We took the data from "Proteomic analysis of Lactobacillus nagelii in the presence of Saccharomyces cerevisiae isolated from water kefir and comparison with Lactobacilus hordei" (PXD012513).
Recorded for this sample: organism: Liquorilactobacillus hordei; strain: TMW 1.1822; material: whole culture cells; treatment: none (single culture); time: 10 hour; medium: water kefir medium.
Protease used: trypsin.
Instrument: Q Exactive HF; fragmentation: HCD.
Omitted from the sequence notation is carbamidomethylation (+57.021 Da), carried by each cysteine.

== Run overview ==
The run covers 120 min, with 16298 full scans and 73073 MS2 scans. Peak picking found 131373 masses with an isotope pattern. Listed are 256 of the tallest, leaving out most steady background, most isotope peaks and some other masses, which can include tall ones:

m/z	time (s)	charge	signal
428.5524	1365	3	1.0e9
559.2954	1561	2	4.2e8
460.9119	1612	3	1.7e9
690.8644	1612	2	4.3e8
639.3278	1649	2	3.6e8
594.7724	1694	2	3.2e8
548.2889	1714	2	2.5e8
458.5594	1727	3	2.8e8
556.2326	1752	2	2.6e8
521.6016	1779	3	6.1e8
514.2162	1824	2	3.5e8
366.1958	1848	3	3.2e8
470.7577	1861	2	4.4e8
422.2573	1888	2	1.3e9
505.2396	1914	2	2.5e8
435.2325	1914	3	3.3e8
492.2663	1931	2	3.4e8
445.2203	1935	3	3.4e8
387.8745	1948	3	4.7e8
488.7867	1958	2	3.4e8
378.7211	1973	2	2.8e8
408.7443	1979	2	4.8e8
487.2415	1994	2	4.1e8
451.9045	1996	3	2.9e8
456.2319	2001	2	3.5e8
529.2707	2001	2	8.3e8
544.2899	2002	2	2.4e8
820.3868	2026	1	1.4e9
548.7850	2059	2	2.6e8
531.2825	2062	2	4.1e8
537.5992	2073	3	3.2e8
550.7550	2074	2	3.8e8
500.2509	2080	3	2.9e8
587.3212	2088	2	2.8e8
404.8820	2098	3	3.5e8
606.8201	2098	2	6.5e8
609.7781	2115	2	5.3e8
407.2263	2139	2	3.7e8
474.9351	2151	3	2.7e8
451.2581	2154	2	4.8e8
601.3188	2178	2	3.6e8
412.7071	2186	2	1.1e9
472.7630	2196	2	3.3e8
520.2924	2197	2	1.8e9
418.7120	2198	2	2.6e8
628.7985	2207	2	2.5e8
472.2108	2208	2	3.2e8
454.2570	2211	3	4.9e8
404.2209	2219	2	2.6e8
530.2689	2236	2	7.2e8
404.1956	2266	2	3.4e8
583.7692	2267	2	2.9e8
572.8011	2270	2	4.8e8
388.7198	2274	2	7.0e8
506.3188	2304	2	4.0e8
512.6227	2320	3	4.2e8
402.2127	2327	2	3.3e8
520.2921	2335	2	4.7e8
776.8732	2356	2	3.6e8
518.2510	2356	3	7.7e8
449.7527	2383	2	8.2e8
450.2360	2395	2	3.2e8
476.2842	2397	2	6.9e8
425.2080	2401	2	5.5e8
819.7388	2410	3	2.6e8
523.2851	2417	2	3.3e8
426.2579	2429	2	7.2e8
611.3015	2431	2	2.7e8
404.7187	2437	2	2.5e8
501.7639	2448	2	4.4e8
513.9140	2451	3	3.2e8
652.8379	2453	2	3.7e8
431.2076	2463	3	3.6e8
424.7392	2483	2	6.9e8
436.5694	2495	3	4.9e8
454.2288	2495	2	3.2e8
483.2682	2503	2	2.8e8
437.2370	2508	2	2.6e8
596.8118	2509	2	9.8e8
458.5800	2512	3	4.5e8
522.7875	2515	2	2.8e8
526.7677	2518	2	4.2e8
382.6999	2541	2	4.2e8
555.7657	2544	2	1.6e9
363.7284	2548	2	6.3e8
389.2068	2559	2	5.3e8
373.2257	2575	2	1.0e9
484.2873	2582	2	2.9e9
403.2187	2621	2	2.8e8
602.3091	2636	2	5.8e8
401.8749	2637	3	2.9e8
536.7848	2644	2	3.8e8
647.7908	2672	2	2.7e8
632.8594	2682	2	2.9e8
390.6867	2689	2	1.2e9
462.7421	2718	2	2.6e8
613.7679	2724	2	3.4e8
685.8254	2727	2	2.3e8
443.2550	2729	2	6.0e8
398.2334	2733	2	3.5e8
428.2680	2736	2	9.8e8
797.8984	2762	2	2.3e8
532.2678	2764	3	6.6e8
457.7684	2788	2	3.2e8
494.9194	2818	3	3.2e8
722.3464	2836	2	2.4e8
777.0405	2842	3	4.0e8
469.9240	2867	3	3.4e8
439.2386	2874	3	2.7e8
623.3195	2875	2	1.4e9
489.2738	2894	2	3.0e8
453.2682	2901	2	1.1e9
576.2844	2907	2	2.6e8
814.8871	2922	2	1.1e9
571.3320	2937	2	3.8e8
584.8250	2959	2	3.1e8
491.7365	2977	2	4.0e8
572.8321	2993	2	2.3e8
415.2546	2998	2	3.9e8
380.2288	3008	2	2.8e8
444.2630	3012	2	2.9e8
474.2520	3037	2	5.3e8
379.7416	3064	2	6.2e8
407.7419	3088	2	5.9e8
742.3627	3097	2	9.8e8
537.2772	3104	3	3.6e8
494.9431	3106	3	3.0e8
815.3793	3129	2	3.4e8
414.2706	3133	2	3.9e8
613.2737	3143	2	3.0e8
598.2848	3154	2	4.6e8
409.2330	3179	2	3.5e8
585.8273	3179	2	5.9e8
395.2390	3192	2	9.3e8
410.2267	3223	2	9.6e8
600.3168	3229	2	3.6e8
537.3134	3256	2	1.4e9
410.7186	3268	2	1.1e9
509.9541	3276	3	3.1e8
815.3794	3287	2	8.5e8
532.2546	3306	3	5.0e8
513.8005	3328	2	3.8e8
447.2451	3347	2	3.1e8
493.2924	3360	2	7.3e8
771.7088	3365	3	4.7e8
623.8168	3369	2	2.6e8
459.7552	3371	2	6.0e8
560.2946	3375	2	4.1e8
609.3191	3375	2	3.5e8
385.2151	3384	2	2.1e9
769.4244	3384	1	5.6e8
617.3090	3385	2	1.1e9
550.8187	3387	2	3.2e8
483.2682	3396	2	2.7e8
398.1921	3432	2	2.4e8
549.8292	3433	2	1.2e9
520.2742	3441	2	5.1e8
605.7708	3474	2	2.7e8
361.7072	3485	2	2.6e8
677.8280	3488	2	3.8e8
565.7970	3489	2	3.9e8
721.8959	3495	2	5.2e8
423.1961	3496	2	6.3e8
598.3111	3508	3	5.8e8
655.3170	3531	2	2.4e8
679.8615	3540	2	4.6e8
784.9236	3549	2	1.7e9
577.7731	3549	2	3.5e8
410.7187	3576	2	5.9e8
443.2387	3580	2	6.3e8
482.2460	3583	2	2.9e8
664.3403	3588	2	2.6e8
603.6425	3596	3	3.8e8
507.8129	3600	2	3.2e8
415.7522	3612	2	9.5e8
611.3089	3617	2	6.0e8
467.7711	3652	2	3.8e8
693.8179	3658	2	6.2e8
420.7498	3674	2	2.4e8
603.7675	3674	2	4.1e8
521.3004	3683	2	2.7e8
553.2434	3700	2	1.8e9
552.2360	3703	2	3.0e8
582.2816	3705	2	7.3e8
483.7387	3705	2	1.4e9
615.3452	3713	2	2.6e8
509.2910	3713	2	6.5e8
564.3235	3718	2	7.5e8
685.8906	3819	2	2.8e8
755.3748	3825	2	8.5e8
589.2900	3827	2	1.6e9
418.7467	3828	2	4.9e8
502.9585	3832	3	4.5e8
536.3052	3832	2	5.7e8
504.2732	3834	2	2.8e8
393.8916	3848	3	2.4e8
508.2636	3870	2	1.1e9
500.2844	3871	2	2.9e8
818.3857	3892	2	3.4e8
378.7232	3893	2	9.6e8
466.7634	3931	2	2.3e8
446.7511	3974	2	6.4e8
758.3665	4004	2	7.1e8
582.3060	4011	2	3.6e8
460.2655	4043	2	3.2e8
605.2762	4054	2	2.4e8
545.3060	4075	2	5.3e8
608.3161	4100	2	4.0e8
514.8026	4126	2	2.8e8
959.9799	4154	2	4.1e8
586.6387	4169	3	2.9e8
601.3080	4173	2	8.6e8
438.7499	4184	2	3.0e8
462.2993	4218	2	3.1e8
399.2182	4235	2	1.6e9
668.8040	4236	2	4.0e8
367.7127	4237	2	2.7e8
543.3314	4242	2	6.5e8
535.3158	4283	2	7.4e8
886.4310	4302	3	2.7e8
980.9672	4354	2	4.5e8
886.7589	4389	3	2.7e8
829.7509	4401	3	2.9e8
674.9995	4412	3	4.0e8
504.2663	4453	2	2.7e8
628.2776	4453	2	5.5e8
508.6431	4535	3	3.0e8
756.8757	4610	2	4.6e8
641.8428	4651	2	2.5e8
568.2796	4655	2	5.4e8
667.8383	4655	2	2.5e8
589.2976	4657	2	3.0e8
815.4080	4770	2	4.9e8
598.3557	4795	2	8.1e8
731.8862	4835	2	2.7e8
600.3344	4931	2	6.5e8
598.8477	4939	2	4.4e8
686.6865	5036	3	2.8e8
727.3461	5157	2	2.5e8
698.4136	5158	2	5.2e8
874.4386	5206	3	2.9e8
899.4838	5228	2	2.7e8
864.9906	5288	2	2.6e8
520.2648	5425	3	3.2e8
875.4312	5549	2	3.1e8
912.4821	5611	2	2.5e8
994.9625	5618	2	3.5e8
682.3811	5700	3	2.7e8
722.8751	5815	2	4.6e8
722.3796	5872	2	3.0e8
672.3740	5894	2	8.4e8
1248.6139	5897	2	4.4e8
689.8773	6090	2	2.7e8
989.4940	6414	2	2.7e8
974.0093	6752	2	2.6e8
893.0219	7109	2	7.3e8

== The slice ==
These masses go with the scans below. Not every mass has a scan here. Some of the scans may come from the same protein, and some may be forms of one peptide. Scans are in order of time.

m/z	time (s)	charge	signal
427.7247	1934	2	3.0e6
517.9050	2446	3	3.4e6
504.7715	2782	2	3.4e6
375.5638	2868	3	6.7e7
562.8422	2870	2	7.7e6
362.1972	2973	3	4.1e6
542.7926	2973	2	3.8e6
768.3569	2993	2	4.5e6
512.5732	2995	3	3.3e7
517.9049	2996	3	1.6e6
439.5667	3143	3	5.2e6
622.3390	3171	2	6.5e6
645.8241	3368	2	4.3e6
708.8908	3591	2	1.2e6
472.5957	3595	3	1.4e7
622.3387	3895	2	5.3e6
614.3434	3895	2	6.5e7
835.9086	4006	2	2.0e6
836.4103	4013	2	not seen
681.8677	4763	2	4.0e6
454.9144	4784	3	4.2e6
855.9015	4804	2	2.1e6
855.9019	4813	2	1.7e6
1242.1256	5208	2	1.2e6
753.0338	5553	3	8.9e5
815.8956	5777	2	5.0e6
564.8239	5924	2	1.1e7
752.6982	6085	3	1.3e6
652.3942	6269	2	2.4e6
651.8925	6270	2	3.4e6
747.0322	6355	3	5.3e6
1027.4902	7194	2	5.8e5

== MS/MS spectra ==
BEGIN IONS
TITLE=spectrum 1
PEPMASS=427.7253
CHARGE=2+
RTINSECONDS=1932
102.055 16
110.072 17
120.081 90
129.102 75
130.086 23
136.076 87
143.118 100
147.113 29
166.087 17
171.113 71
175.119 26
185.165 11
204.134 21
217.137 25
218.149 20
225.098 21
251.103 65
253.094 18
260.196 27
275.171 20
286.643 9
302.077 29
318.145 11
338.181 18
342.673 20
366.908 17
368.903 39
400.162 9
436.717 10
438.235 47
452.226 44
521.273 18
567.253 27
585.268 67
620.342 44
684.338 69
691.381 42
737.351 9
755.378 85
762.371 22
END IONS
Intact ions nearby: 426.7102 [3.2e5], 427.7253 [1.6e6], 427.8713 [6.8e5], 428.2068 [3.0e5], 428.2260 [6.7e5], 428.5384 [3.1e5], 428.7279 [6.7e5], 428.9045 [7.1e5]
Peak assignments: {"147.11": "y1", "204.13": "y2", "275.17": "y3", "438.24": "y4", "585.27": "y5", "684.34": "y6", "342.67": "y6(2+)", "755.38": "y7", "171.11": "b2", "129.10": "y1-18", "130.09": "y1-17", "521.27": "y5-64", "620.34": "y6-64", "691.38": "y7-64", "143.12": "a2", "318.15": "int. AVM[Oxidation]", "136.08": "immonium Y"}
Rank 1: VAVM[Oxidation]YAGK, probability 99%
Source protein: Peptide ABC transporter ATP-binding protein (BSQ49_01075, A0A3S6QMV0, Liquorilactobacillus hordei)

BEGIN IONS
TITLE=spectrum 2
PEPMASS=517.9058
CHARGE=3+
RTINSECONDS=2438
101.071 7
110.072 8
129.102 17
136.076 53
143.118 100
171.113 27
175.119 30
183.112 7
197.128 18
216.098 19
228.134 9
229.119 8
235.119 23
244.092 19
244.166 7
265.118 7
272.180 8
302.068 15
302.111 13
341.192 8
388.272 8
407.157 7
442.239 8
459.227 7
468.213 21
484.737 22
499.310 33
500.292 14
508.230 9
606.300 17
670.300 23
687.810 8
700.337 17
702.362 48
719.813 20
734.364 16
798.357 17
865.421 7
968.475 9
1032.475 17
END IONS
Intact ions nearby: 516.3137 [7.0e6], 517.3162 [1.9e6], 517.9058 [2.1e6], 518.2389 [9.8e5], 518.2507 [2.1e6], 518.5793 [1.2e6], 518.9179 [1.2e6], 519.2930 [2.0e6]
Peak assignments: {"175.12": "y1", "670.30": "y6", "798.36": "y7", "468.21": "y8(2+)", "1032.48": "y9", "719.81": "y12(2+)", "228.13": "b2", "606.30": "y6-64", "734.36": "y7-64", "968.48": "y9-64", "508.23": "y9-17(2+)", "687.81": "y12-64(2+)", "407.16": "int. NEY", "101.07": "immonium Q", "110.07": "immonium H", "136.08": "immonium Y"}
Rank 1: INEYPHQFSGGM[Oxidation]R, probability 99%
Source protein: Peptide ABC transporter ATP-binding protein (BSQ49_01075, A0A3S6QMV0, Liquorilactobacillus hordei)

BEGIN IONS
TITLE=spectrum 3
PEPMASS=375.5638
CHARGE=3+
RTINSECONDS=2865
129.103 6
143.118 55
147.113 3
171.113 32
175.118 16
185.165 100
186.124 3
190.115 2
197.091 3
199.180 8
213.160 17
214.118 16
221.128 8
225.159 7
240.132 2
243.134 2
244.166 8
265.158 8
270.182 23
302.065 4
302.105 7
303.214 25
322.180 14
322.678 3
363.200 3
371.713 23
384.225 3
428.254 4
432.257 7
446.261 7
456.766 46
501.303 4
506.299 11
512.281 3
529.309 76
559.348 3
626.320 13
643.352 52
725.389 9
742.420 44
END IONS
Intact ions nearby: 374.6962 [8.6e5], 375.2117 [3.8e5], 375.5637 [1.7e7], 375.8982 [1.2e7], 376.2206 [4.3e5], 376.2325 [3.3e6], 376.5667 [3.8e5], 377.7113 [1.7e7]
Peak assignments: {"175.12": "y1", "303.21": "y2", "432.26": "y3", "529.31": "y4", "265.16": "y4(2+)", "643.35": "y5", "322.18": "y5(2+)", "742.42": "y6", "371.71": "y6(2+)", "428.25": "y7(2+)", "456.77": "y8(2+)", "506.30": "y9(2+)", "213.16": "b2", "270.18": "b3", "512.28": "y4-17", "626.32": "y5-17", "725.39": "y6-17", "363.20": "y6-17(2+)", "185.17": "a2", "143.12": "int. GI-28", "171.11": "int. GI", "186.12": "int. VN-28", "214.12": "int. VN", "384.23": "int. GIVN"}
Rank 1: LVGIVNPEKR, probability 99%
Source protein: Peptide ABC transporter ATP-binding protein (BSQ49_01075, A0A3S6QMV0, Liquorilactobacillus hordei)

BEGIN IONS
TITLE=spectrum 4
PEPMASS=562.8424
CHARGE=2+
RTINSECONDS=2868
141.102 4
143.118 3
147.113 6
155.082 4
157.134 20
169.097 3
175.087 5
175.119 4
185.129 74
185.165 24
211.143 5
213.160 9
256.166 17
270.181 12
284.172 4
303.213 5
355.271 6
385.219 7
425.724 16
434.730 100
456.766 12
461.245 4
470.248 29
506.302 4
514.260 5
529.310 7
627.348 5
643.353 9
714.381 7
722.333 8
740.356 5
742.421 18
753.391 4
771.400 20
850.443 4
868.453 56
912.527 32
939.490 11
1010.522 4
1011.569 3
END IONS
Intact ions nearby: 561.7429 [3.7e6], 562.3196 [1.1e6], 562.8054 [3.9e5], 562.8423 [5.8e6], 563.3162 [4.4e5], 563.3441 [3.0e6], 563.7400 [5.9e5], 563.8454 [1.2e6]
Same neutral mass as scan 3, at another charge and at about the same time. Recurring here: that scan's b3, y1, y2, y4, y5, y6, y8(2+) and y9(2+).
Peak assignments: {"175.12": "y1", "303.21": "y2", "529.31": "y4", "643.35": "y5", "742.42": "y6", "912.53": "y8", "456.77": "y8(2+)", "506.30": "y9(2+)", "213.16": "b2", "270.18": "b3", "185.17": "a2"}
Rank 1: LVGIVNPEKR, probability 99%
Source protein: Peptide ABC transporter ATP-binding protein (BSQ49_01075, A0A3S6QMV0, Liquorilactobacillus hordei)

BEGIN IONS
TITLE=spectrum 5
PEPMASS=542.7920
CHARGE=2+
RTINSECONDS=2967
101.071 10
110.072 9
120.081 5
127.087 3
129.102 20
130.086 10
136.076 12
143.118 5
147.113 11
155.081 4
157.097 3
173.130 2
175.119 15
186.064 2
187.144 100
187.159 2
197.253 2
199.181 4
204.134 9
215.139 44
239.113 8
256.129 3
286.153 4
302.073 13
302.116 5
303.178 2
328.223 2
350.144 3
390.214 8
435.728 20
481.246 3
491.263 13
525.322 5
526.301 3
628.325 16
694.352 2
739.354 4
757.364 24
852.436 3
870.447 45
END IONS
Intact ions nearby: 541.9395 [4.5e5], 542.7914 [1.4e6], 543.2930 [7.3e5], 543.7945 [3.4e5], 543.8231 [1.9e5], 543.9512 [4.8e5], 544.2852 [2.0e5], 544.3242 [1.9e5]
Peak assignments: {"147.11": "y1", "204.13": "y2", "390.21": "y3", "491.26": "y4", "628.33": "y5", "757.36": "y6", "870.45": "y7", "435.73": "y7(2+)", "215.14": "b2", "328.22": "b3", "129.10": "y1-18", "130.09": "y1-17", "739.35": "y6-18", "852.44": "y7-18", "187.14": "a2", "239.11": "int. HT", "110.07": "immonium H"}
Rank 1: TLIEHTWGK, probability 99%
Source protein: DNA-binding response regulator (BSQ49_09405, A0A3Q8CKP8, Liquorilactobacillus hordei)

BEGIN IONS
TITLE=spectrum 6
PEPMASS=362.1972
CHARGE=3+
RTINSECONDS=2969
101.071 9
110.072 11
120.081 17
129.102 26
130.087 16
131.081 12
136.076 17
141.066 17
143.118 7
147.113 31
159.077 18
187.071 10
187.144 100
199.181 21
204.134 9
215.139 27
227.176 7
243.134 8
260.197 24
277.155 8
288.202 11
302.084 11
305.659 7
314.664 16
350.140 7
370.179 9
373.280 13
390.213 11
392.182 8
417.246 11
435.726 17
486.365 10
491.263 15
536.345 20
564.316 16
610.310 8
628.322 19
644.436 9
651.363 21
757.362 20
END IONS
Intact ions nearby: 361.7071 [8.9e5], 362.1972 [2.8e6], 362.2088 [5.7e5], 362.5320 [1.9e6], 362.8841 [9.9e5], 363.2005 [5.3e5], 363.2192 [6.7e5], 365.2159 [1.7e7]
The same neutral mass as scan 5, at another charge and at about the same time. The peaks in common include that scan's b2, y1, y2, y3, y4, y5, y6 and y7(2+).
Peak assignments: {"147.11": "y1", "204.13": "y2", "390.21": "y3", "491.26": "y4", "628.32": "y5", "314.66": "y5(2+)", "757.36": "y6", "435.73": "y7(2+)", "215.14": "b2", "129.10": "y1-18", "130.09": "y1-17", "610.31": "y5-18", "305.66": "y5-18(2+)", "370.18": "y6-18(2+)", "187.14": "a2", "199.18": "int. LI-28", "227.18": "int. LI", "243.13": "int. IE", "110.07": "immonium H"}
Rank 1: TLIEHTWGK, probability 99%
Source protein: DNA-binding response regulator (BSQ49_09405, A0A3Q8CKP8, Liquorilactobacillus hordei)

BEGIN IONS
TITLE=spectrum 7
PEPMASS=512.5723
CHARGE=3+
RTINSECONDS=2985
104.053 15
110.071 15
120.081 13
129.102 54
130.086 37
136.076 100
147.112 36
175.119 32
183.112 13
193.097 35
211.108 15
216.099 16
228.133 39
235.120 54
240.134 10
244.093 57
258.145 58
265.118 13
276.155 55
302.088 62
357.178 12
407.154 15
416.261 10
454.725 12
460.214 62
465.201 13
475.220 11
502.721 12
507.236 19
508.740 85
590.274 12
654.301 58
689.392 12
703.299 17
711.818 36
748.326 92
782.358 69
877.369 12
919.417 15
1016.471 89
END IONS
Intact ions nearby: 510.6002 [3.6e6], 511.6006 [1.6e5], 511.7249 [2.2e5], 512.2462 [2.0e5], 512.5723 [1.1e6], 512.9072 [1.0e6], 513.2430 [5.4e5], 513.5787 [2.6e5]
Relative to scan 2, this peptide measures about 16.00 Da lighter. Recurring here: that scan's b2 and y1. Shifted by that mass, divided by the ion's charge: scan 2's y6 to 654.30, y7 to 782.36, y8(2+) to 460.21, y9 to 1016.47, y12(2+) to 711.82.
Peak assignments: {"175.12": "y1", "507.24": "y5", "654.30": "y6", "782.36": "y7", "919.42": "y8", "460.21": "y8(2+)", "1016.47": "y9", "508.74": "y9(2+)", "590.27": "y10(2+)", "711.82": "y12(2+)", "228.13": "b2", "357.18": "b3", "703.30": "y12-17(2+)", "211.11": "b2-17", "216.10": "int. NE-28", "235.12": "int. PH", "244.09": "int. NE", "407.15": "int. NEY", "104.05": "immonium M", "110.07": "immonium H", "120.08": "immonium F", "136.08": "immonium Y"}
Rank 1: INEYPHQFSGGMR, probability 99%
Source protein: Peptide ABC transporter ATP-binding protein (BSQ49_01075, A0A3S6QMV0, Liquorilactobacillus hordei)

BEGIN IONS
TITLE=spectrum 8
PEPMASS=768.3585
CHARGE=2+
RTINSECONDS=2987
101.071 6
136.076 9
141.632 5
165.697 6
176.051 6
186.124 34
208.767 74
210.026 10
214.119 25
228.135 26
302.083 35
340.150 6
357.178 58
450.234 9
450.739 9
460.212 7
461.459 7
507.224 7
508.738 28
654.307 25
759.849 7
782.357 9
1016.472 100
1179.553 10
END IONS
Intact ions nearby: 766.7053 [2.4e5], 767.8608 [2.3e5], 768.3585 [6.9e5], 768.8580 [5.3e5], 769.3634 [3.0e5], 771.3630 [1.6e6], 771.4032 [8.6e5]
Same neutral mass as scan 7, at another charge and at about the same time. Recurring here: scan 7's b2, b3, y5, y6, y7, y8(2+), y9 and y9(2+).
Peak assignments: {"507.22": "y5", "654.31": "y6", "782.36": "y7", "460.21": "y8(2+)", "1016.47": "y9", "508.74": "y9(2+)", "1179.55": "y10", "228.14": "b2", "357.18": "b3", "340.15": "b3-17", "759.85": "parent-17(2+)", "101.07": "immonium Q", "136.08": "immonium Y"}
Rank 1: INEYPHQFSGGMR, probability 99%
Source protein: Peptide ABC transporter ATP-binding protein (BSQ49_01075, A0A3S6QMV0, Liquorilactobacillus hordei)

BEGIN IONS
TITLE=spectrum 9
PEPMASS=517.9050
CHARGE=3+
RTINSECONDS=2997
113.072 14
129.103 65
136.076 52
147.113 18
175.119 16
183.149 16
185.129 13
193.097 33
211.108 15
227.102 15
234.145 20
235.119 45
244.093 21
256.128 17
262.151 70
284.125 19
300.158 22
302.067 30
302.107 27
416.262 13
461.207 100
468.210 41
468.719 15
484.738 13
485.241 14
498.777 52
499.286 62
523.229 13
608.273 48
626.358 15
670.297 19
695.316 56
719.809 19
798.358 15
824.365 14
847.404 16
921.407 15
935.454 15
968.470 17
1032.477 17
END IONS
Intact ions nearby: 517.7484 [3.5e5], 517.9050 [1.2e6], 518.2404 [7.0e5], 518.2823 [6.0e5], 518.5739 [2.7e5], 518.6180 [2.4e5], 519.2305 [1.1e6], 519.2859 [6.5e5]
Same precursor as scan 2, but 9 min later. Shared peaks include that scan's y1, y6, y7, y8(2+), y9 and y12(2+).
Peak assignments: {"175.12": "y1", "523.23": "y5", "670.30": "y6", "798.36": "y7", "468.21": "y8(2+)", "1032.48": "y9", "719.81": "y12(2+)", "968.47": "y9-64", "211.11": "b2-17", "136.08": "immonium Y"}
Rank 1: INEYPHQFSGGM[Oxidation]R, probability 99%
Source protein: Peptide ABC transporter ATP-binding protein (BSQ49_01075, A0A3S6QMV0, Liquorilactobacillus hordei)

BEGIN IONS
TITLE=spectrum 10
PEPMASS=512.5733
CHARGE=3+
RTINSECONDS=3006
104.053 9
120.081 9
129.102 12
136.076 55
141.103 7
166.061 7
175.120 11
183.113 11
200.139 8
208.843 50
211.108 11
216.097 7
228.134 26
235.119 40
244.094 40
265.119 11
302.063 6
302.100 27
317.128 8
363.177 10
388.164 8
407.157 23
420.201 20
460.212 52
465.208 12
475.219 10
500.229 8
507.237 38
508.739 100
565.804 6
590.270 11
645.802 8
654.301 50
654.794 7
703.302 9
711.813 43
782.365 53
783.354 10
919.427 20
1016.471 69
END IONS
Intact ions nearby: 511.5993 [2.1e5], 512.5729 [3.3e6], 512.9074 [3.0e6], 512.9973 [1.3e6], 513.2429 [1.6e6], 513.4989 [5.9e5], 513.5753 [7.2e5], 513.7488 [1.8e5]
Same precursor as scan 7 and at about the same time. The peaks in common include scan 7's y6, y7, y8, y8(2+), y9, y9(2+), y10(2+) and y12(2+).
Peak assignments: {"175.12": "y1", "363.18": "y3", "420.20": "y4", "507.24": "y5", "654.30": "y6", "782.37": "y7", "919.43": "y8", "460.21": "y8(2+)", "1016.47": "y9", "508.74": "y9(2+)", "590.27": "y10(2+)", "654.79": "y11(2+)", "711.81": "y12(2+)", "228.13": "b2", "500.23": "y9-17(2+)", "703.30": "y12-17(2+)", "211.11": "b2-17", "200.14": "a2", "216.10": "int. NE-28", "235.12": "int. PH", "244.09": "int. NE", "407.16": "int. NEY", "104.05": "immonium M", "120.08": "immonium F", "136.08": "immonium Y"}
Rank 1: INEYPHQFSGGMR, probability 99%
Source protein: Peptide ABC transporter ATP-binding protein (BSQ49_01075, A0A3S6QMV0, Liquorilactobacillus hordei)

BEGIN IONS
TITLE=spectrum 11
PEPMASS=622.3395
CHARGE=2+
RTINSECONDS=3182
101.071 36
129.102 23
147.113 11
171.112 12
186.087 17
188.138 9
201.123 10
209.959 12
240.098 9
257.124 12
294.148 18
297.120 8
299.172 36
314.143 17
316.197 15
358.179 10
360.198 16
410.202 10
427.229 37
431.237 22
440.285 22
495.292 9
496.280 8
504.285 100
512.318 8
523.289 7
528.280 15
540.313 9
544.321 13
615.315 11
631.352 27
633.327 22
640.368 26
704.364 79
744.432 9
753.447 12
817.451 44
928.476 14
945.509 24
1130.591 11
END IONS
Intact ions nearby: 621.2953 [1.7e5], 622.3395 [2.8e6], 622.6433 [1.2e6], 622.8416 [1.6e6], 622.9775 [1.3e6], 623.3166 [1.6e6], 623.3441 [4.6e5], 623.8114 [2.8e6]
Peak assignments: {"147.11": "y1", "294.15": "y2", "504.29": "y4", "633.33": "y5", "704.36": "y6", "817.45": "y7", "945.51": "y8", "1130.59": "y10", "171.11": "b2", "299.17": "b3", "427.23": "b4", "540.31": "b5", "129.10": "y1-18", "440.29": "y4-64", "615.32": "y5-18", "640.37": "y6-64", "753.45": "y7-64", "928.48": "y8-17", "528.28": "y9-18(2+)", "410.20": "b4-17", "523.29": "b5-17", "512.32": "a5", "186.09": "int. GQ", "257.12": "int. QQ", "314.14": "int. GQQ", "358.18": "int. PLM[Oxidation]", "101.07": "immonium Q"}
Rank 1: IGQQIAEPLM[Oxidation]K, probability 99%
Source protein: Peptide ABC transporter ATP-binding protein (BSQ49_01075, A0A3S6QMV0, Liquorilactobacillus hordei)

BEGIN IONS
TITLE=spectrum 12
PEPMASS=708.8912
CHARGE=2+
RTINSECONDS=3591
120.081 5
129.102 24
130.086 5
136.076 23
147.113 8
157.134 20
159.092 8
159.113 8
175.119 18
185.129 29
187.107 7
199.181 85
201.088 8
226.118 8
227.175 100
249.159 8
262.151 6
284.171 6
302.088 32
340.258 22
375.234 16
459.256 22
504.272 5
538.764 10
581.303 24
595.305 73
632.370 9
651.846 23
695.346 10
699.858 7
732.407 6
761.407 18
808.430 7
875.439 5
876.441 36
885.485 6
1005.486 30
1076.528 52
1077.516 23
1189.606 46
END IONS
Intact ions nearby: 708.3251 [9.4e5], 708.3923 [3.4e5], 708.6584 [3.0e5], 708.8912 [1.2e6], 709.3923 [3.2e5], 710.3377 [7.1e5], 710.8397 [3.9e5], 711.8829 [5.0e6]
Peak assignments: {"175.12": "y1", "262.15": "y2", "375.23": "y3", "504.27": "y4", "632.37": "y5", "761.41": "y6", "876.44": "y7", "1005.49": "y8", "1076.53": "y9", "538.76": "y9(2+)", "1189.61": "y10", "595.31": "y10(2+)", "651.85": "y11(2+)", "227.18": "b2", "340.26": "b3", "199.18": "a2", "157.13": "int. LA-28", "185.13": "int. LA", "201.09": "int. AE"}
Rank 1: ILLAEDEKELSR with an M+1 precursor, probability 99%
Source protein: DNA-binding response regulator (BSQ49_09405, A0A3Q8CKP8, Liquorilactobacillus hordei)

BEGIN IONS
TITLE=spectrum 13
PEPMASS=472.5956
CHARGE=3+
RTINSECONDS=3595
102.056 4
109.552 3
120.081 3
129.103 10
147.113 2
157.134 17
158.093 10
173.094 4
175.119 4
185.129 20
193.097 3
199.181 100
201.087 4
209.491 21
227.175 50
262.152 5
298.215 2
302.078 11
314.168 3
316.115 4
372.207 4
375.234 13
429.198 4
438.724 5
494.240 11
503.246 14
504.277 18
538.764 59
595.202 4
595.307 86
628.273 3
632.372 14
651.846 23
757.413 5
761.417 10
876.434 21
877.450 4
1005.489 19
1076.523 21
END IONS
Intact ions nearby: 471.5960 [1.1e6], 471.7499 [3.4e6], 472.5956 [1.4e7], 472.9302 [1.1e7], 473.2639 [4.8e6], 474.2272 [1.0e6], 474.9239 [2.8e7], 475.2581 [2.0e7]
Peak assignments: {"175.12": "y1", "262.15": "y2", "375.23": "y3", "504.28": "y4", "632.37": "y5", "761.42": "y6", "876.43": "y7", "438.72": "y7(2+)", "1005.49": "y8", "503.25": "y8(2+)", "1076.52": "y9", "538.76": "y9(2+)", "595.31": "y10(2+)", "651.85": "y11(2+)", "227.18": "b2", "158.09": "y1-17", "372.21": "y6-18(2+)", "494.24": "y8-18(2+)", "199.18": "a2", "157.13": "int. LA-28", "173.09": "int. AE-28", "185.13": "int. LA", "201.09": "int. AE", "298.22": "int. LLA", "316.12": "int. AED", "429.20": "int. LAED", "102.06": "immonium E"}
Rank 1: ILLAEDEKELSR, probability 99%
Source protein: DNA-binding response regulator (BSQ49_09405, A0A3Q8CKP8, Liquorilactobacillus hordei)

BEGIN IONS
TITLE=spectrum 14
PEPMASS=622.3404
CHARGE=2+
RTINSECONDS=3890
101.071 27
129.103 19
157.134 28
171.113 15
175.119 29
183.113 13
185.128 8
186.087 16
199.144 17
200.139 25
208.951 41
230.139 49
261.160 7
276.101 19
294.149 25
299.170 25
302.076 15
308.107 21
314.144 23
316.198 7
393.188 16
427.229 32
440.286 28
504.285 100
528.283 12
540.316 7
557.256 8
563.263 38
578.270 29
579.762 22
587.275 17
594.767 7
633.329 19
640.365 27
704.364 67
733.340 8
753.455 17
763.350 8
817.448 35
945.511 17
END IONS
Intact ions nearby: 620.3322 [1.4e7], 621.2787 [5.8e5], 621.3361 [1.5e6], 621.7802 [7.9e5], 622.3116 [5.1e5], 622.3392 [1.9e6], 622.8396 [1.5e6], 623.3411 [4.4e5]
Same precursor as scan 11, but 12 min later. Shared peaks include that scan's b4, b5, y2, y4, y5, y6, y7 and y8.
Peak assignments: {"294.15": "y2", "504.29": "y4", "633.33": "y5", "704.36": "y6", "817.45": "y7", "945.51": "y8", "171.11": "b2", "299.17": "b3", "427.23": "b4", "540.32": "b5", "129.10": "y1-18", "440.29": "y4-64", "640.37": "y6-64", "753.46": "y7-64", "528.28": "y9-18(2+)", "314.14": "int. GQQ", "101.07": "immonium Q"}
Rank 1: IGQQIAEPLM[Oxidation]K, probability 99%
Source protein: Peptide ABC transporter ATP-binding protein (BSQ49_01075, A0A3S6QMV0, Liquorilactobacillus hordei)

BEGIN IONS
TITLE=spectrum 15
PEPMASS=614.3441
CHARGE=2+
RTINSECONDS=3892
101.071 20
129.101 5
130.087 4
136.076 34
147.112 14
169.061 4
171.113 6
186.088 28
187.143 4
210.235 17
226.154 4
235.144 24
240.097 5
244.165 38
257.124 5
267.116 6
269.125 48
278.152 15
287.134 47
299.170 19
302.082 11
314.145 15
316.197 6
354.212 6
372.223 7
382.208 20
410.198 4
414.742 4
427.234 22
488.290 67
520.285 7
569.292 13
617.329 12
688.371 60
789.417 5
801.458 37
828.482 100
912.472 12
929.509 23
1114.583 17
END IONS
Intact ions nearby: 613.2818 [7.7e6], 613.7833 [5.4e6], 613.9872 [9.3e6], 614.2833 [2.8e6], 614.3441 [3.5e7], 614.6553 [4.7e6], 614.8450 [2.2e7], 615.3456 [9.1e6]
Relative to scan 11, the neutral mass is about 15.99 Da lighter. Shared peaks include that scan's b2, b3, b4 and y1. Moved by the same mass: that scan's y2 to 278.15, y4 to 488.29, y5 to 617.33, y6 to 688.37, y7 to 801.46.
Peak assignments: {"147.11": "y1", "278.15": "y2", "488.29": "y4", "617.33": "y5", "688.37": "y6", "801.46": "y7", "929.51": "y8", "1114.58": "y10", "171.11": "b2", "299.17": "b3", "427.23": "b4", "129.10": "y1-18", "130.09": "y1-17", "912.47": "y8-17", "520.29": "y9-18(2+)", "410.20": "b4-17", "186.09": "int. GQ", "257.12": "int. QQ", "314.15": "int. GQQ", "101.07": "immonium Q"}
Rank 1: IGQQIAEPLMK, probability 99%
Source protein: Peptide ABC transporter ATP-binding protein (BSQ49_01075, A0A3S6QMV0, Liquorilactobacillus hordei)

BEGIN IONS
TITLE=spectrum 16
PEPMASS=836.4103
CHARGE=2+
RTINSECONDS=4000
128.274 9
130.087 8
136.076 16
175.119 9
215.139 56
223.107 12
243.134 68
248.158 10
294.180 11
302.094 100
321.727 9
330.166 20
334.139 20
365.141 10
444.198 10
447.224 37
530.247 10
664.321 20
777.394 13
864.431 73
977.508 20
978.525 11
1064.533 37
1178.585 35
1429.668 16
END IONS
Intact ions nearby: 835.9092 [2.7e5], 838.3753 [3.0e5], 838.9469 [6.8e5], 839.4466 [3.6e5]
Peak assignments: {"248.16": "y2", "664.32": "y6", "777.39": "y7", "864.43": "y8", "977.51": "y9", "1064.53": "y10", "1178.59": "y11", "243.13": "b2", "330.17": "b3", "130.09": "y1-17", "215.14": "a2", "365.14": "int. SYN", "136.08": "immonium Y"}
Rank 1: LESYNSISLSAEETK with an M+1 precursor, probability 99%
Source protein: DNA-binding response regulator (BSQ49_09405, A0A3Q8CKP8, Liquorilactobacillus hordei)

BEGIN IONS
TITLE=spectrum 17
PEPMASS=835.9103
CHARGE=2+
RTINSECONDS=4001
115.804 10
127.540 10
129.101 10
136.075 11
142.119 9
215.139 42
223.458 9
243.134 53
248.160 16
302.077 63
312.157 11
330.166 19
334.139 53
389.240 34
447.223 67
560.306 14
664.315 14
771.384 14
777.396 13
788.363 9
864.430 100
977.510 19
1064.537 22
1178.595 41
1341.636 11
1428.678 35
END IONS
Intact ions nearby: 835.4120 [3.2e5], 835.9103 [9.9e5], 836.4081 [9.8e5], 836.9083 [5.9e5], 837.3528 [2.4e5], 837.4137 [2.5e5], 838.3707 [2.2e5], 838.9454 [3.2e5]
Peak assignments: {"248.16": "y2", "664.32": "y6", "777.40": "y7", "864.43": "y8", "977.51": "y9", "1064.54": "y10", "1178.60": "y11", "1341.64": "y12", "1428.68": "y13", "243.13": "b2", "330.17": "b3", "129.10": "y1-18", "312.16": "b3-18", "215.14": "a2", "136.08": "immonium Y"}
Rank 1: LESYNSISLSAEETK, probability 99%
Source protein: DNA-binding response regulator (BSQ49_09405, A0A3Q8CKP8, Liquorilactobacillus hordei)

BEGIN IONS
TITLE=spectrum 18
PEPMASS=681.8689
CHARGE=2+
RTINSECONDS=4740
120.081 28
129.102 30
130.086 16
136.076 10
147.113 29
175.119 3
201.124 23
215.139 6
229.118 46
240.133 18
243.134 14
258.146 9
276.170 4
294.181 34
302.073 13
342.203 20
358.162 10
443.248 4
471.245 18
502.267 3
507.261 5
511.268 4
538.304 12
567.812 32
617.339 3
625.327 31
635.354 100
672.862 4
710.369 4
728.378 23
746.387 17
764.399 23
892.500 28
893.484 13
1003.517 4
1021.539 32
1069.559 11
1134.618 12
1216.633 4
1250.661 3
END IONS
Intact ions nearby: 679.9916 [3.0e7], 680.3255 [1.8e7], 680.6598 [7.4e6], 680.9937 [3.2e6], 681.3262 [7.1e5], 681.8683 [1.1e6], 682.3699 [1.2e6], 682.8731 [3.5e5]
Peak assignments: {"147.11": "y1", "294.18": "y2", "538.30": "y4", "635.35": "y5", "764.40": "y6", "892.50": "y7", "1021.54": "y8", "511.27": "y8(2+)", "1134.62": "y9", "567.81": "y9(2+)", "625.33": "y10(2+)", "229.12": "b2", "342.20": "b3", "471.25": "b4", "728.38": "b6", "1069.56": "b9", "1216.63": "b10", "129.10": "y1-18", "130.09": "y1-17", "276.17": "y2-18", "746.39": "y6-18", "1003.52": "y8-18", "502.27": "y8-18(2+)", "710.37": "b6-18", "201.12": "a2", "443.25": "a4", "672.86": "parent-18(2+)", "215.14": "int. IE-28", "240.13": "int. EK-18", "243.13": "int. IE", "258.15": "int. EK", "358.16": "int. DIE", "120.08": "immonium F"}
Rank 1: IDIEKEPPFFK, probability 99%
Source protein: Peptide ABC transporter ATP-binding protein (BSQ49_01075, A0A3S6QMV0, Liquorilactobacillus hordei)

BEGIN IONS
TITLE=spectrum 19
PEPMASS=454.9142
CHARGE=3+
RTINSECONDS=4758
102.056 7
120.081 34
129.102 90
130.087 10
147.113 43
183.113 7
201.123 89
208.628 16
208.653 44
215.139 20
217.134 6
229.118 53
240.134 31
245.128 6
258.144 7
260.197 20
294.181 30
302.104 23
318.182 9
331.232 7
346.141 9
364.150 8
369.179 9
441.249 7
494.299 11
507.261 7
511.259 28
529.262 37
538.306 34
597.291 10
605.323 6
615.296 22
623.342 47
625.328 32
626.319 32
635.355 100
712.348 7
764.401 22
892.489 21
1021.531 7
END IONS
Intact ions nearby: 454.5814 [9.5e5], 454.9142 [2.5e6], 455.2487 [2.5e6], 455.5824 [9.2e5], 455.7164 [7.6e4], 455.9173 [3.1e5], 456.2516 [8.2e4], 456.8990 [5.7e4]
Same neutral mass as scan 18, at another charge and at about the same time. Recurring here: scan 18's y1, y2, y4, y5, y6, y7, y8 and y10(2+).
Peak assignments: {"147.11": "y1", "294.18": "y2", "441.25": "y3", "538.31": "y4", "635.36": "y5", "318.18": "y5(2+)", "764.40": "y6", "892.49": "y7", "1021.53": "y8", "625.33": "y10(2+)", "229.12": "b2", "129.10": "y1-18", "130.09": "y1-17", "201.12": "a2", "217.13": "int. PF-28", "240.13": "int. EK-18", "245.13": "int. PF", "258.14": "int. EK", "102.06": "immonium E", "120.08": "immonium F"}
Rank 1: IDIEKEPPFFK, probability 99%
Source protein: Peptide ABC transporter ATP-binding protein (BSQ49_01075, A0A3S6QMV0, Liquorilactobacillus hordei)

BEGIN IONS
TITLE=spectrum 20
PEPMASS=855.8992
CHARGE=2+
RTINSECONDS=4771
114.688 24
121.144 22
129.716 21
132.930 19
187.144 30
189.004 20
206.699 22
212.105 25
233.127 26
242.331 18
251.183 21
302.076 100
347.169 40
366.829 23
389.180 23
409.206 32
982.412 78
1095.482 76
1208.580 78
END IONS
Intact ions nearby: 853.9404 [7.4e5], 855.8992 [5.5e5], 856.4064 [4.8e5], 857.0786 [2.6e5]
Peak assignments: {"409.21": "y3", "982.41": "y8", "1095.48": "y9", "1208.58": "y10", "212.11": "b3", "389.18": "int. PYQ"}
Rank 1: GGPYQLINNSEEDFK, probability 90%
Source protein: DNA-binding response regulator (BSQ49_09405, A0A3Q8CKP8, Liquorilactobacillus hordei)

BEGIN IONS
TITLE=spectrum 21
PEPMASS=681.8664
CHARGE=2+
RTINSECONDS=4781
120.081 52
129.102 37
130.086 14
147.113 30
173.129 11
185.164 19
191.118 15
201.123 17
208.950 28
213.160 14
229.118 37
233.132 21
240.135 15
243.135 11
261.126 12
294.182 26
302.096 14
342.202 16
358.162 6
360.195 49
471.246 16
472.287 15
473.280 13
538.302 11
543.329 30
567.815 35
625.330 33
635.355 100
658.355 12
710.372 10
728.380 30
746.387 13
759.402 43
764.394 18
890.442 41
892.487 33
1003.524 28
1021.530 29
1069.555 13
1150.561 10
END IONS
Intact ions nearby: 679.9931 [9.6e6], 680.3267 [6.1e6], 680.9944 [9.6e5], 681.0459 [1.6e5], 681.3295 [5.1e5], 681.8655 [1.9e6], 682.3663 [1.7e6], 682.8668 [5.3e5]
The same neutral mass as scan 19, in a different charge state and at about the same time. Recurring here: scan 19's y1, y2, y4, y5, y6, y7, y8 and y10(2+).
Peak assignments: {"147.11": "y1", "294.18": "y2", "538.30": "y4", "635.36": "y5", "764.39": "y6", "892.49": "y7", "1021.53": "y8", "567.82": "y9(2+)", "625.33": "y10(2+)", "229.12": "b2", "342.20": "b3", "471.25": "b4", "728.38": "b6", "1069.56": "b9", "129.10": "y1-18", "130.09": "y1-17", "746.39": "y6-18", "1003.52": "y8-18", "710.37": "b6-18", "201.12": "a2", "243.14": "int. IE", "358.16": "int. DIE", "120.08": "immonium F"}
Rank 1: IDIEKEPPFFK, probability 99%
Source protein: Peptide ABC transporter ATP-binding protein (BSQ49_01075, A0A3S6QMV0, Liquorilactobacillus hordei)

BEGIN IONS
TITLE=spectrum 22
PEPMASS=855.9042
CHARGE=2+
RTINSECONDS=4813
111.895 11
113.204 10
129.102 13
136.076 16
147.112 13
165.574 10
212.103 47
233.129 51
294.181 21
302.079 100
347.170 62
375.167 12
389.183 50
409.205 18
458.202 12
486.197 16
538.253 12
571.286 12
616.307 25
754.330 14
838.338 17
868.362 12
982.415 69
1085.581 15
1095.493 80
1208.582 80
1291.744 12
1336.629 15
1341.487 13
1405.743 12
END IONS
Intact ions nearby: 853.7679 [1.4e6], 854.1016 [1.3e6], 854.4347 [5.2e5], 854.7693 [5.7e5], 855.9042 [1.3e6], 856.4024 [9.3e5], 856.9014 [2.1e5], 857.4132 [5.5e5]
The same precursor as scan 20. The peaks in common include that scan's b3, y3, y8, y9 and y10.
Peak assignments: {"147.11": "y1", "294.18": "y2", "409.21": "y3", "538.25": "y4", "754.33": "y6", "868.36": "y7", "982.42": "y8", "1095.49": "y9", "1208.58": "y10", "1336.63": "y11", "212.10": "b3", "375.17": "b4", "616.31": "b6", "129.10": "y1-18", "486.20": "b5-17", "347.17": "a4", "389.18": "int. PYQ", "136.08": "immonium Y"}
Rank 1: GGPYQLINNSEEDFK, probability 99%
Source protein: DNA-binding response regulator (BSQ49_09405, A0A3Q8CKP8, Liquorilactobacillus hordei)

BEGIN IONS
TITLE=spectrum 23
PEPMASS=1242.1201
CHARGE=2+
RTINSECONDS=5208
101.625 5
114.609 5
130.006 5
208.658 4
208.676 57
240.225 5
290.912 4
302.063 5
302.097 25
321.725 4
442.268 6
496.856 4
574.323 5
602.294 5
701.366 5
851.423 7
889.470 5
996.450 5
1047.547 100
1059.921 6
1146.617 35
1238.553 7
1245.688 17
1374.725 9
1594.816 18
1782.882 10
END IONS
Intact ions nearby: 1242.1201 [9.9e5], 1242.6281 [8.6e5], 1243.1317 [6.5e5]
Peak assignments: {"574.32": "y6", "851.42": "y8", "1047.55": "y10", "1146.62": "y11", "1245.69": "y12", "1374.73": "y13", "1594.82": "y15", "1782.88": "y17", "442.27": "b5", "701.37": "b7", "602.29": "int. PVYNGA"}
Rank 1: VLSAAMQSTGYEVVPVYNGAEAVK, probability 90%
Source protein: DNA-binding response regulator (BSQ49_09405, A0A3Q8CKP8, Liquorilactobacillus hordei)

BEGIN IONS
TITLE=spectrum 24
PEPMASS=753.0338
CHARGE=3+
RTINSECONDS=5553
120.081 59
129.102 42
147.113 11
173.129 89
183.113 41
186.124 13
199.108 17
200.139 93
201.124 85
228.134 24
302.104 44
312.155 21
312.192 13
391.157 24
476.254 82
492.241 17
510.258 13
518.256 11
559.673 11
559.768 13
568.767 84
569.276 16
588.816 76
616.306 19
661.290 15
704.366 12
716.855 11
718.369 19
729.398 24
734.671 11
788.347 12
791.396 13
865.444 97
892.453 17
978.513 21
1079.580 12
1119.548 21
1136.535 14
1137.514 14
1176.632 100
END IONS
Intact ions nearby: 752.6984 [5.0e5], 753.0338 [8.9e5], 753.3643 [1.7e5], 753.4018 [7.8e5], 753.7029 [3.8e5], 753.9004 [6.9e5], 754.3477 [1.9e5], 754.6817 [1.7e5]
Peak assignments: {"147.11": "y1", "476.25": "y4", "704.37": "y6", "791.40": "y7", "892.45": "y8", "1136.54": "y10", "568.77": "y10(2+)", "186.12": "b2", "616.31": "b6", "729.40": "b7", "1119.55": "b10", "129.10": "y1-18", "559.77": "y10-18(2+)", "199.11": "b4-17(2+)", "661.29": "int. PM[Oxidation]TSLD", "120.08": "immonium F"}
Rank 1: GKDIAMIFQDPM[Oxidation]TSLDPTMK with an M+2 precursor, probability 90%
Source protein: Peptide ABC transporter ATP-binding protein (BSQ49_01075, A0A3S6QMV0, Liquorilactobacillus hordei)

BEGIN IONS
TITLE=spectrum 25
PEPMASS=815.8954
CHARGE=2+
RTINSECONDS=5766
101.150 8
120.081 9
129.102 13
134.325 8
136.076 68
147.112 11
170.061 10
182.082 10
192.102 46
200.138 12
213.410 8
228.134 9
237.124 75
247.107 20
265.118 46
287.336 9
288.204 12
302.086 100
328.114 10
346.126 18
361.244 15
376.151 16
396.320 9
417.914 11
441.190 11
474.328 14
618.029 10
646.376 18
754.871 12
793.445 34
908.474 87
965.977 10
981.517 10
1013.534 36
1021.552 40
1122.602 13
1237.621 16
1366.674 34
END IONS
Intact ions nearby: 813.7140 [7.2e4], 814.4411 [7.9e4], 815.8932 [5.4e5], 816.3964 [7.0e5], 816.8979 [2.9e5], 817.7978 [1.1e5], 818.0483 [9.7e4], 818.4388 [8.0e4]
Peak assignments: {"147.11": "y1", "361.24": "y3", "474.33": "y4", "646.38": "y6", "793.45": "y7", "908.47": "y8", "1021.55": "y9", "1122.60": "y10", "1237.62": "y11", "1366.67": "y12", "265.12": "b2", "129.10": "y1-18", "247.11": "b2-18", "376.15": "b3-18", "237.12": "a2", "328.11": "int. TED-18", "346.13": "int. TED", "120.08": "immonium F", "136.08": "immonium Y"}
Rank 1: YTEDTLDFGDITLK, probability 99%
Source protein: DNA-binding response regulator (BSQ49_09405, A0A3Q8CKP8, Liquorilactobacillus hordei)

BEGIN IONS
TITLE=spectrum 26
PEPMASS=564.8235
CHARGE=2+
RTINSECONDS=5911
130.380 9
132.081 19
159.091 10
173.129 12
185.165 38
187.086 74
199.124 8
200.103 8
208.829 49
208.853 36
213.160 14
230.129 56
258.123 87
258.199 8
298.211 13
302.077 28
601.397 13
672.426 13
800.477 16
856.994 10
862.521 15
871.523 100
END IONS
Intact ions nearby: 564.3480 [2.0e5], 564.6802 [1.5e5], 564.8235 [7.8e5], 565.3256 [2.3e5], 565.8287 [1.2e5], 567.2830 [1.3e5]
Peak assignments: {"601.40": "y5", "672.43": "y6", "800.48": "y7", "871.52": "y8", "258.12": "b2", "230.13": "a2", "200.10": "int. AQ", "159.09": "immonium W"}
Rank 1: AWAQALDILK, probability 90%
Source protein: Peptide ABC transporter ATP-binding protein (BSQ49_01075, A0A3S6QMV0, Liquorilactobacillus hordei)

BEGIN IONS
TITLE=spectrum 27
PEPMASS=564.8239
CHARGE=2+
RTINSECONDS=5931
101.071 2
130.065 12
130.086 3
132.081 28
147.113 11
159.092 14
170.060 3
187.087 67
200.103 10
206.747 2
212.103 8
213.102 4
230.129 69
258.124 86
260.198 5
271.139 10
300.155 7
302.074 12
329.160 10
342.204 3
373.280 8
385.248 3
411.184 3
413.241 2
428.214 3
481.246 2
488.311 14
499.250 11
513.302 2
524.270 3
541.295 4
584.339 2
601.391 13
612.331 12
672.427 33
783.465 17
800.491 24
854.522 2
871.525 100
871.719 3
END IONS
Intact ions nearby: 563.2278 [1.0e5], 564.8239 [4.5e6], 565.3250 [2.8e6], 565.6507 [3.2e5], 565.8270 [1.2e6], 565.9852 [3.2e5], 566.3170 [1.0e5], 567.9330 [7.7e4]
The same precursor as scan 26 and at about the same time. Shared peaks include scan 26's b2, y5, y6, y7 and y8.
Peak assignments: {"147.11": "y1", "260.20": "y2", "373.28": "y3", "488.31": "y4", "601.39": "y5", "672.43": "y6", "800.49": "y7", "871.53": "y8", "258.12": "b2", "329.16": "b3", "130.09": "y1-17", "783.47": "y7-17", "230.13": "a2", "200.10": "int. AQ", "271.14": "int. AQA", "300.16": "int. ALD", "342.20": "int. LDI", "413.24": "int. ALDI", "428.21": "int. QALD", "101.07": "immonium Q", "159.09": "immonium W"}
Rank 1: AWAQALDILK, probability 99%
Source protein: Peptide ABC transporter ATP-binding protein (BSQ49_01075, A0A3S6QMV0, Liquorilactobacillus hordei)

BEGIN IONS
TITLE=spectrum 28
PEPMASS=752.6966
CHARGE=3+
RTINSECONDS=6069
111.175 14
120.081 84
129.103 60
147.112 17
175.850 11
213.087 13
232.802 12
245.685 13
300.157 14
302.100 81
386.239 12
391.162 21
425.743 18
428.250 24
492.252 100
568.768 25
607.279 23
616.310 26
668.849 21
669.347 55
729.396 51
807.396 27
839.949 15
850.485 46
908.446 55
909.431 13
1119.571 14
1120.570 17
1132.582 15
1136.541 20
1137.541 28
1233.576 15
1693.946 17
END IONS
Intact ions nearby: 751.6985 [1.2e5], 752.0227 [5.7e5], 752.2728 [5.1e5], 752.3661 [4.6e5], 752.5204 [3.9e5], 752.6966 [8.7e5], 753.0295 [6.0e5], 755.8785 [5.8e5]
Peak assignments: {"147.11": "y1", "492.25": "y4", "607.28": "y5", "807.40": "y7", "908.45": "y8", "1136.54": "y10", "568.77": "y10(2+)", "616.31": "b6", "729.40": "b7", "1119.57": "b10", "129.10": "y1-18", "428.25": "y4-64", "1233.58": "y11-18", "213.09": "int. DP", "300.16": "int. DIA", "391.16": "int. FQD", "120.08": "immonium F", "1120.57": "b10 iso1", "1137.54": "y10 iso1"}
Rank 1: GKDIAMIFQDPMTSLDPTM[Oxidation]K with an M+1 precursor, probability 90%
Source protein: Peptide ABC transporter ATP-binding protein (BSQ49_01075, A0A3S6QMV0, Liquorilactobacillus hordei)

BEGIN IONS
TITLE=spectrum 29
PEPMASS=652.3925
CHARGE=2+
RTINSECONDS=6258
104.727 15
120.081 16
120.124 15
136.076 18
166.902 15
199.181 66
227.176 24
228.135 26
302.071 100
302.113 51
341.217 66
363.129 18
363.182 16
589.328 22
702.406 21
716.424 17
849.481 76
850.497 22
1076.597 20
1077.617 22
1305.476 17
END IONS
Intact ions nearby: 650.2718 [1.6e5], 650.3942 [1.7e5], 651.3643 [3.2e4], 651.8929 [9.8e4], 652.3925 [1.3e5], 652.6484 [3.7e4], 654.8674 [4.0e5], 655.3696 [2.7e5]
Peak assignments: {"589.33": "y5", "702.41": "y6", "849.48": "y7", "1076.60": "y9", "227.18": "b2", "341.22": "b3", "199.18": "a2", "228.14": "int. LN", "120.08": "immonium F"}
Rank 1: LLNIFILNSQK with an M+1 precursor, probability 99%
Source protein: DNA-binding response regulator (BSQ49_09405, A0A3Q8CKP8, Liquorilactobacillus hordei)

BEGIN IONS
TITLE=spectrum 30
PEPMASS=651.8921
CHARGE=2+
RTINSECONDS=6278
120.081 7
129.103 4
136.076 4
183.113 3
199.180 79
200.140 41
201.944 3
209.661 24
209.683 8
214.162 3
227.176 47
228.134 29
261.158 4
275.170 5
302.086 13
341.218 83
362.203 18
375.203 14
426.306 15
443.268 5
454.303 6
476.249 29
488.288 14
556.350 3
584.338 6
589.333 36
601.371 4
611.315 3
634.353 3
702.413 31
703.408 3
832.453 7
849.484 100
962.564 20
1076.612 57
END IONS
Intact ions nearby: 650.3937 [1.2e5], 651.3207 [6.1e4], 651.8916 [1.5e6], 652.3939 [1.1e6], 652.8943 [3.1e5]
Peak assignments: {"275.17": "y2", "362.20": "y3", "476.25": "y4", "589.33": "y5", "702.41": "y6", "849.48": "y7", "962.56": "y8", "1076.61": "y9", "227.18": "b2", "341.22": "b3", "454.30": "b4", "601.37": "b5", "129.10": "y1-18", "832.45": "y7-17", "584.34": "b5-17", "199.18": "a2", "426.31": "a4", "200.14": "int. LN-28", "228.13": "int. LN", "261.16": "int. IF", "375.20": "int. NIF", "488.29": "int. LNIF", "120.08": "immonium F"}
Rank 1: LLNIFILNSQK, probability 99%
Source protein: DNA-binding response regulator (BSQ49_09405, A0A3Q8CKP8, Liquorilactobacillus hordei)

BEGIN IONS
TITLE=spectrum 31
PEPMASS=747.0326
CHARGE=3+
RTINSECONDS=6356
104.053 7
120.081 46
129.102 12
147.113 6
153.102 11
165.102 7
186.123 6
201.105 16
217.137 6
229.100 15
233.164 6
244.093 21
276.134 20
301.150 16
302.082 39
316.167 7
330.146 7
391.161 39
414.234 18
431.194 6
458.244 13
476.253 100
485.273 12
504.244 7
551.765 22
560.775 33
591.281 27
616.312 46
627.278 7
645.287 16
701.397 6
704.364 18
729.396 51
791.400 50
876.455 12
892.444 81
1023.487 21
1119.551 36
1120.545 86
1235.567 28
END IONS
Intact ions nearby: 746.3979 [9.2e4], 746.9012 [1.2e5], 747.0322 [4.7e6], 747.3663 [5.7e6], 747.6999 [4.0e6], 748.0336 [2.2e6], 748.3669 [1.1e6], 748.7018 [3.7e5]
Peak assignments: {"147.11": "y1", "476.25": "y4", "591.28": "y5", "704.36": "y6", "791.40": "y7", "892.44": "y8", "1023.49": "y9", "1120.55": "y10", "560.78": "y10(2+)", "1235.57": "y11", "186.12": "b2", "301.15": "b3", "414.23": "b4", "485.27": "b5", "616.31": "b6", "729.40": "b7", "876.46": "b8", "1119.55": "b10", "129.10": "y1-18", "458.24": "y4-18", "551.77": "b10-17(2+)", "701.40": "a7", "201.11": "int. PM-28", "229.10": "int. PM", "244.09": "int. QD", "276.13": "int. FQ", "316.17": "int. IAM", "330.15": "int. PMT", "391.16": "int. FQD", "431.19": "int. DIAM", "504.24": "int. IFQD", "645.29": "int. PMTSLD", "104.05": "immonium M", "120.08": "immonium F"}
Rank 1: GKDIAMIFQDPMTSLDPTMK, probability 99%
Source protein: Peptide ABC transporter ATP-binding protein (BSQ49_01075, A0A3S6QMV0, Liquorilactobacillus hordei)

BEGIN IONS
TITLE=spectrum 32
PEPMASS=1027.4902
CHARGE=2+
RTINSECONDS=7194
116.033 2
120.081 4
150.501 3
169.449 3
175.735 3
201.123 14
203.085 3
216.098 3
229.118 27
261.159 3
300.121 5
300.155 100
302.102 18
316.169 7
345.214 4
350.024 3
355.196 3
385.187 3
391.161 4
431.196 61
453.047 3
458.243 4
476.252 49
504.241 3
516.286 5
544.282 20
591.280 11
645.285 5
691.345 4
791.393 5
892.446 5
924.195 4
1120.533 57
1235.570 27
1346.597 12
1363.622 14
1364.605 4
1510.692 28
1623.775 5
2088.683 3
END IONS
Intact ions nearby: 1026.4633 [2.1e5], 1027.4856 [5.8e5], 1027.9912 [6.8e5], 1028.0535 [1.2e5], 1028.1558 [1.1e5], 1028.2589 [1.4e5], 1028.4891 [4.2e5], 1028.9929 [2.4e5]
Relative to scan 31, the neutral mass is about 185.11 Da lighter. Recurring here: scan 31's y4, y5, y7, y8, y10 and y11. Moved by the same mass: that scan's b4 to 229.12 (b2 here), b5 to 300.16 (b3 here), b6 to 431.20 (b4 here), b7 to 544.28 (b5 here), b8 to 691.35 (b6 here).
Peak assignments: {"476.25": "y4", "591.28": "y5", "791.39": "y7", "892.45": "y8", "1120.53": "y10", "1235.57": "y11", "1363.62": "y12", "1510.69": "y13", "1623.78": "y14", "229.12": "b2", "300.16": "b3", "431.20": "b4", "544.28": "b5", "691.35": "b6", "458.24": "y4-18", "1346.60": "y12-17", "201.12": "a2", "516.29": "a5", "203.09": "int. AM", "261.16": "int. IF", "316.17": "int. IAM", "391.16": "int. FQD", "504.24": "int. IFQD", "120.08": "immonium F"}
Rank 1: DIAMIFQDPMTSLDPTMK, probability 99%
Source protein: Peptide ABC transporter ATP-binding protein (BSQ49_01075, A0A3S6QMV0, Liquorilactobacillus hordei)

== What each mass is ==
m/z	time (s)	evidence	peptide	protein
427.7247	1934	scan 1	VAVM[Oxidation]YAGK	Peptide ABC transporter ATP-binding protein (A0A3S6QMV0)
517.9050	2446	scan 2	INEYPHQFSGGM[Oxidation]R	Peptide ABC transporter ATP-binding protein (A0A3S6QMV0)
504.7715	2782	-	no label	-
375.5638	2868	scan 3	LVGIVNPEKR	Peptide ABC transporter ATP-binding protein (A0A3S6QMV0)
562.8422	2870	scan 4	LVGIVNPEKR	Peptide ABC transporter ATP-binding protein (A0A3S6QMV0)
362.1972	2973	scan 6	TLIEHTWGK	DNA-binding response regulator (A0A3Q8CKP8)
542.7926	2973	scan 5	TLIEHTWGK	DNA-binding response regulator (A0A3Q8CKP8)
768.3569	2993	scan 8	INEYPHQFSGGMR	Peptide ABC transporter ATP-binding protein (A0A3S6QMV0)
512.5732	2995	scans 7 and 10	INEYPHQFSGGMR	Peptide ABC transporter ATP-binding protein (A0A3S6QMV0)
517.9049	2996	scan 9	INEYPHQFSGGM[Oxidation]R	Peptide ABC transporter ATP-binding protein (A0A3S6QMV0)
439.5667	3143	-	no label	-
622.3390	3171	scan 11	IGQQIAEPLM[Oxidation]K	Peptide ABC transporter ATP-binding protein (A0A3S6QMV0)
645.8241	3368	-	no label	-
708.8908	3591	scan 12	ILLAEDEKELSR with an M+1 precursor	DNA-binding response regulator (A0A3Q8CKP8)
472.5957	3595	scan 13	ILLAEDEKELSR	DNA-binding response regulator (A0A3Q8CKP8)
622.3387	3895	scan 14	IGQQIAEPLM[Oxidation]K	Peptide ABC transporter ATP-binding protein (A0A3S6QMV0)
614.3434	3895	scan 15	IGQQIAEPLMK	Peptide ABC transporter ATP-binding protein (A0A3S6QMV0)
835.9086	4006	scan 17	LESYNSISLSAEETK	DNA-binding response regulator (A0A3Q8CKP8)
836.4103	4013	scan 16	LESYNSISLSAEETK with an M+1 precursor	DNA-binding response regulator (A0A3Q8CKP8)
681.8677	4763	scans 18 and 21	IDIEKEPPFFK	Peptide ABC transporter ATP-binding protein (A0A3S6QMV0)
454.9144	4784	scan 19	IDIEKEPPFFK	Peptide ABC transporter ATP-binding protein (A0A3S6QMV0)
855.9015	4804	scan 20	GGPYQLINNSEEDFK	DNA-binding response regulator (A0A3Q8CKP8)
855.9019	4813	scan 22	GGPYQLINNSEEDFK	DNA-binding response regulator (A0A3Q8CKP8)
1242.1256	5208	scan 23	VLSAAMQSTGYEVVPVYNGAEAVK	DNA-binding response regulator (A0A3Q8CKP8)
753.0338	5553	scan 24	GKDIAMIFQDPM[Oxidation]TSLDPTMK with an M+2 precursor	Peptide ABC transporter ATP-binding protein (A0A3S6QMV0)
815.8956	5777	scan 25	YTEDTLDFGDITLK	DNA-binding response regulator (A0A3Q8CKP8)
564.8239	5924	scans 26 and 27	AWAQALDILK	Peptide ABC transporter ATP-binding protein (A0A3S6QMV0)
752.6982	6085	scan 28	GKDIAMIFQDPMTSLDPTM[Oxidation]K with an M+1 precursor	Peptide ABC transporter ATP-binding protein (A0A3S6QMV0)
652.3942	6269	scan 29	LLNIFILNSQK with an M+1 precursor	DNA-binding response regulator (A0A3Q8CKP8)
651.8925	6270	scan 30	LLNIFILNSQK	DNA-binding response regulator (A0A3Q8CKP8)
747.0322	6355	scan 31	GKDIAMIFQDPMTSLDPTMK	Peptide ABC transporter ATP-binding protein (A0A3S6QMV0)
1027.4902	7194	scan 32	DIAMIFQDPMTSLDPTMK	Peptide ABC transporter ATP-binding protein (A0A3S6QMV0)

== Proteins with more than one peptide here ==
- Scans 1, 2, 3, 4, 7, 8, 9, 10, 11, 14, 15, 18, 19, 21, 24, 26, 27, 28, 31 and 32: 8 peptides of Peptide ABC transporter ATP-binding protein (BSQ49_01075, A0A3S6QMV0, Liquorilactobacillus hordei). These scans cover residues 90-120, 129-161, 226-233 and 296-306 of its 349 residues.
- Scans 5, 6, 12, 13, 16, 17, 20, 22, 23, 25, 29 and 30: 7 peptides of DNA-binding response regulator (BSQ49_09405, A0A3Q8CKP8, Liquorilactobacillus hordei). These scans cover residues 3-38, 122-135, 141-166, 172-180 and 214-228 of its 228 residues.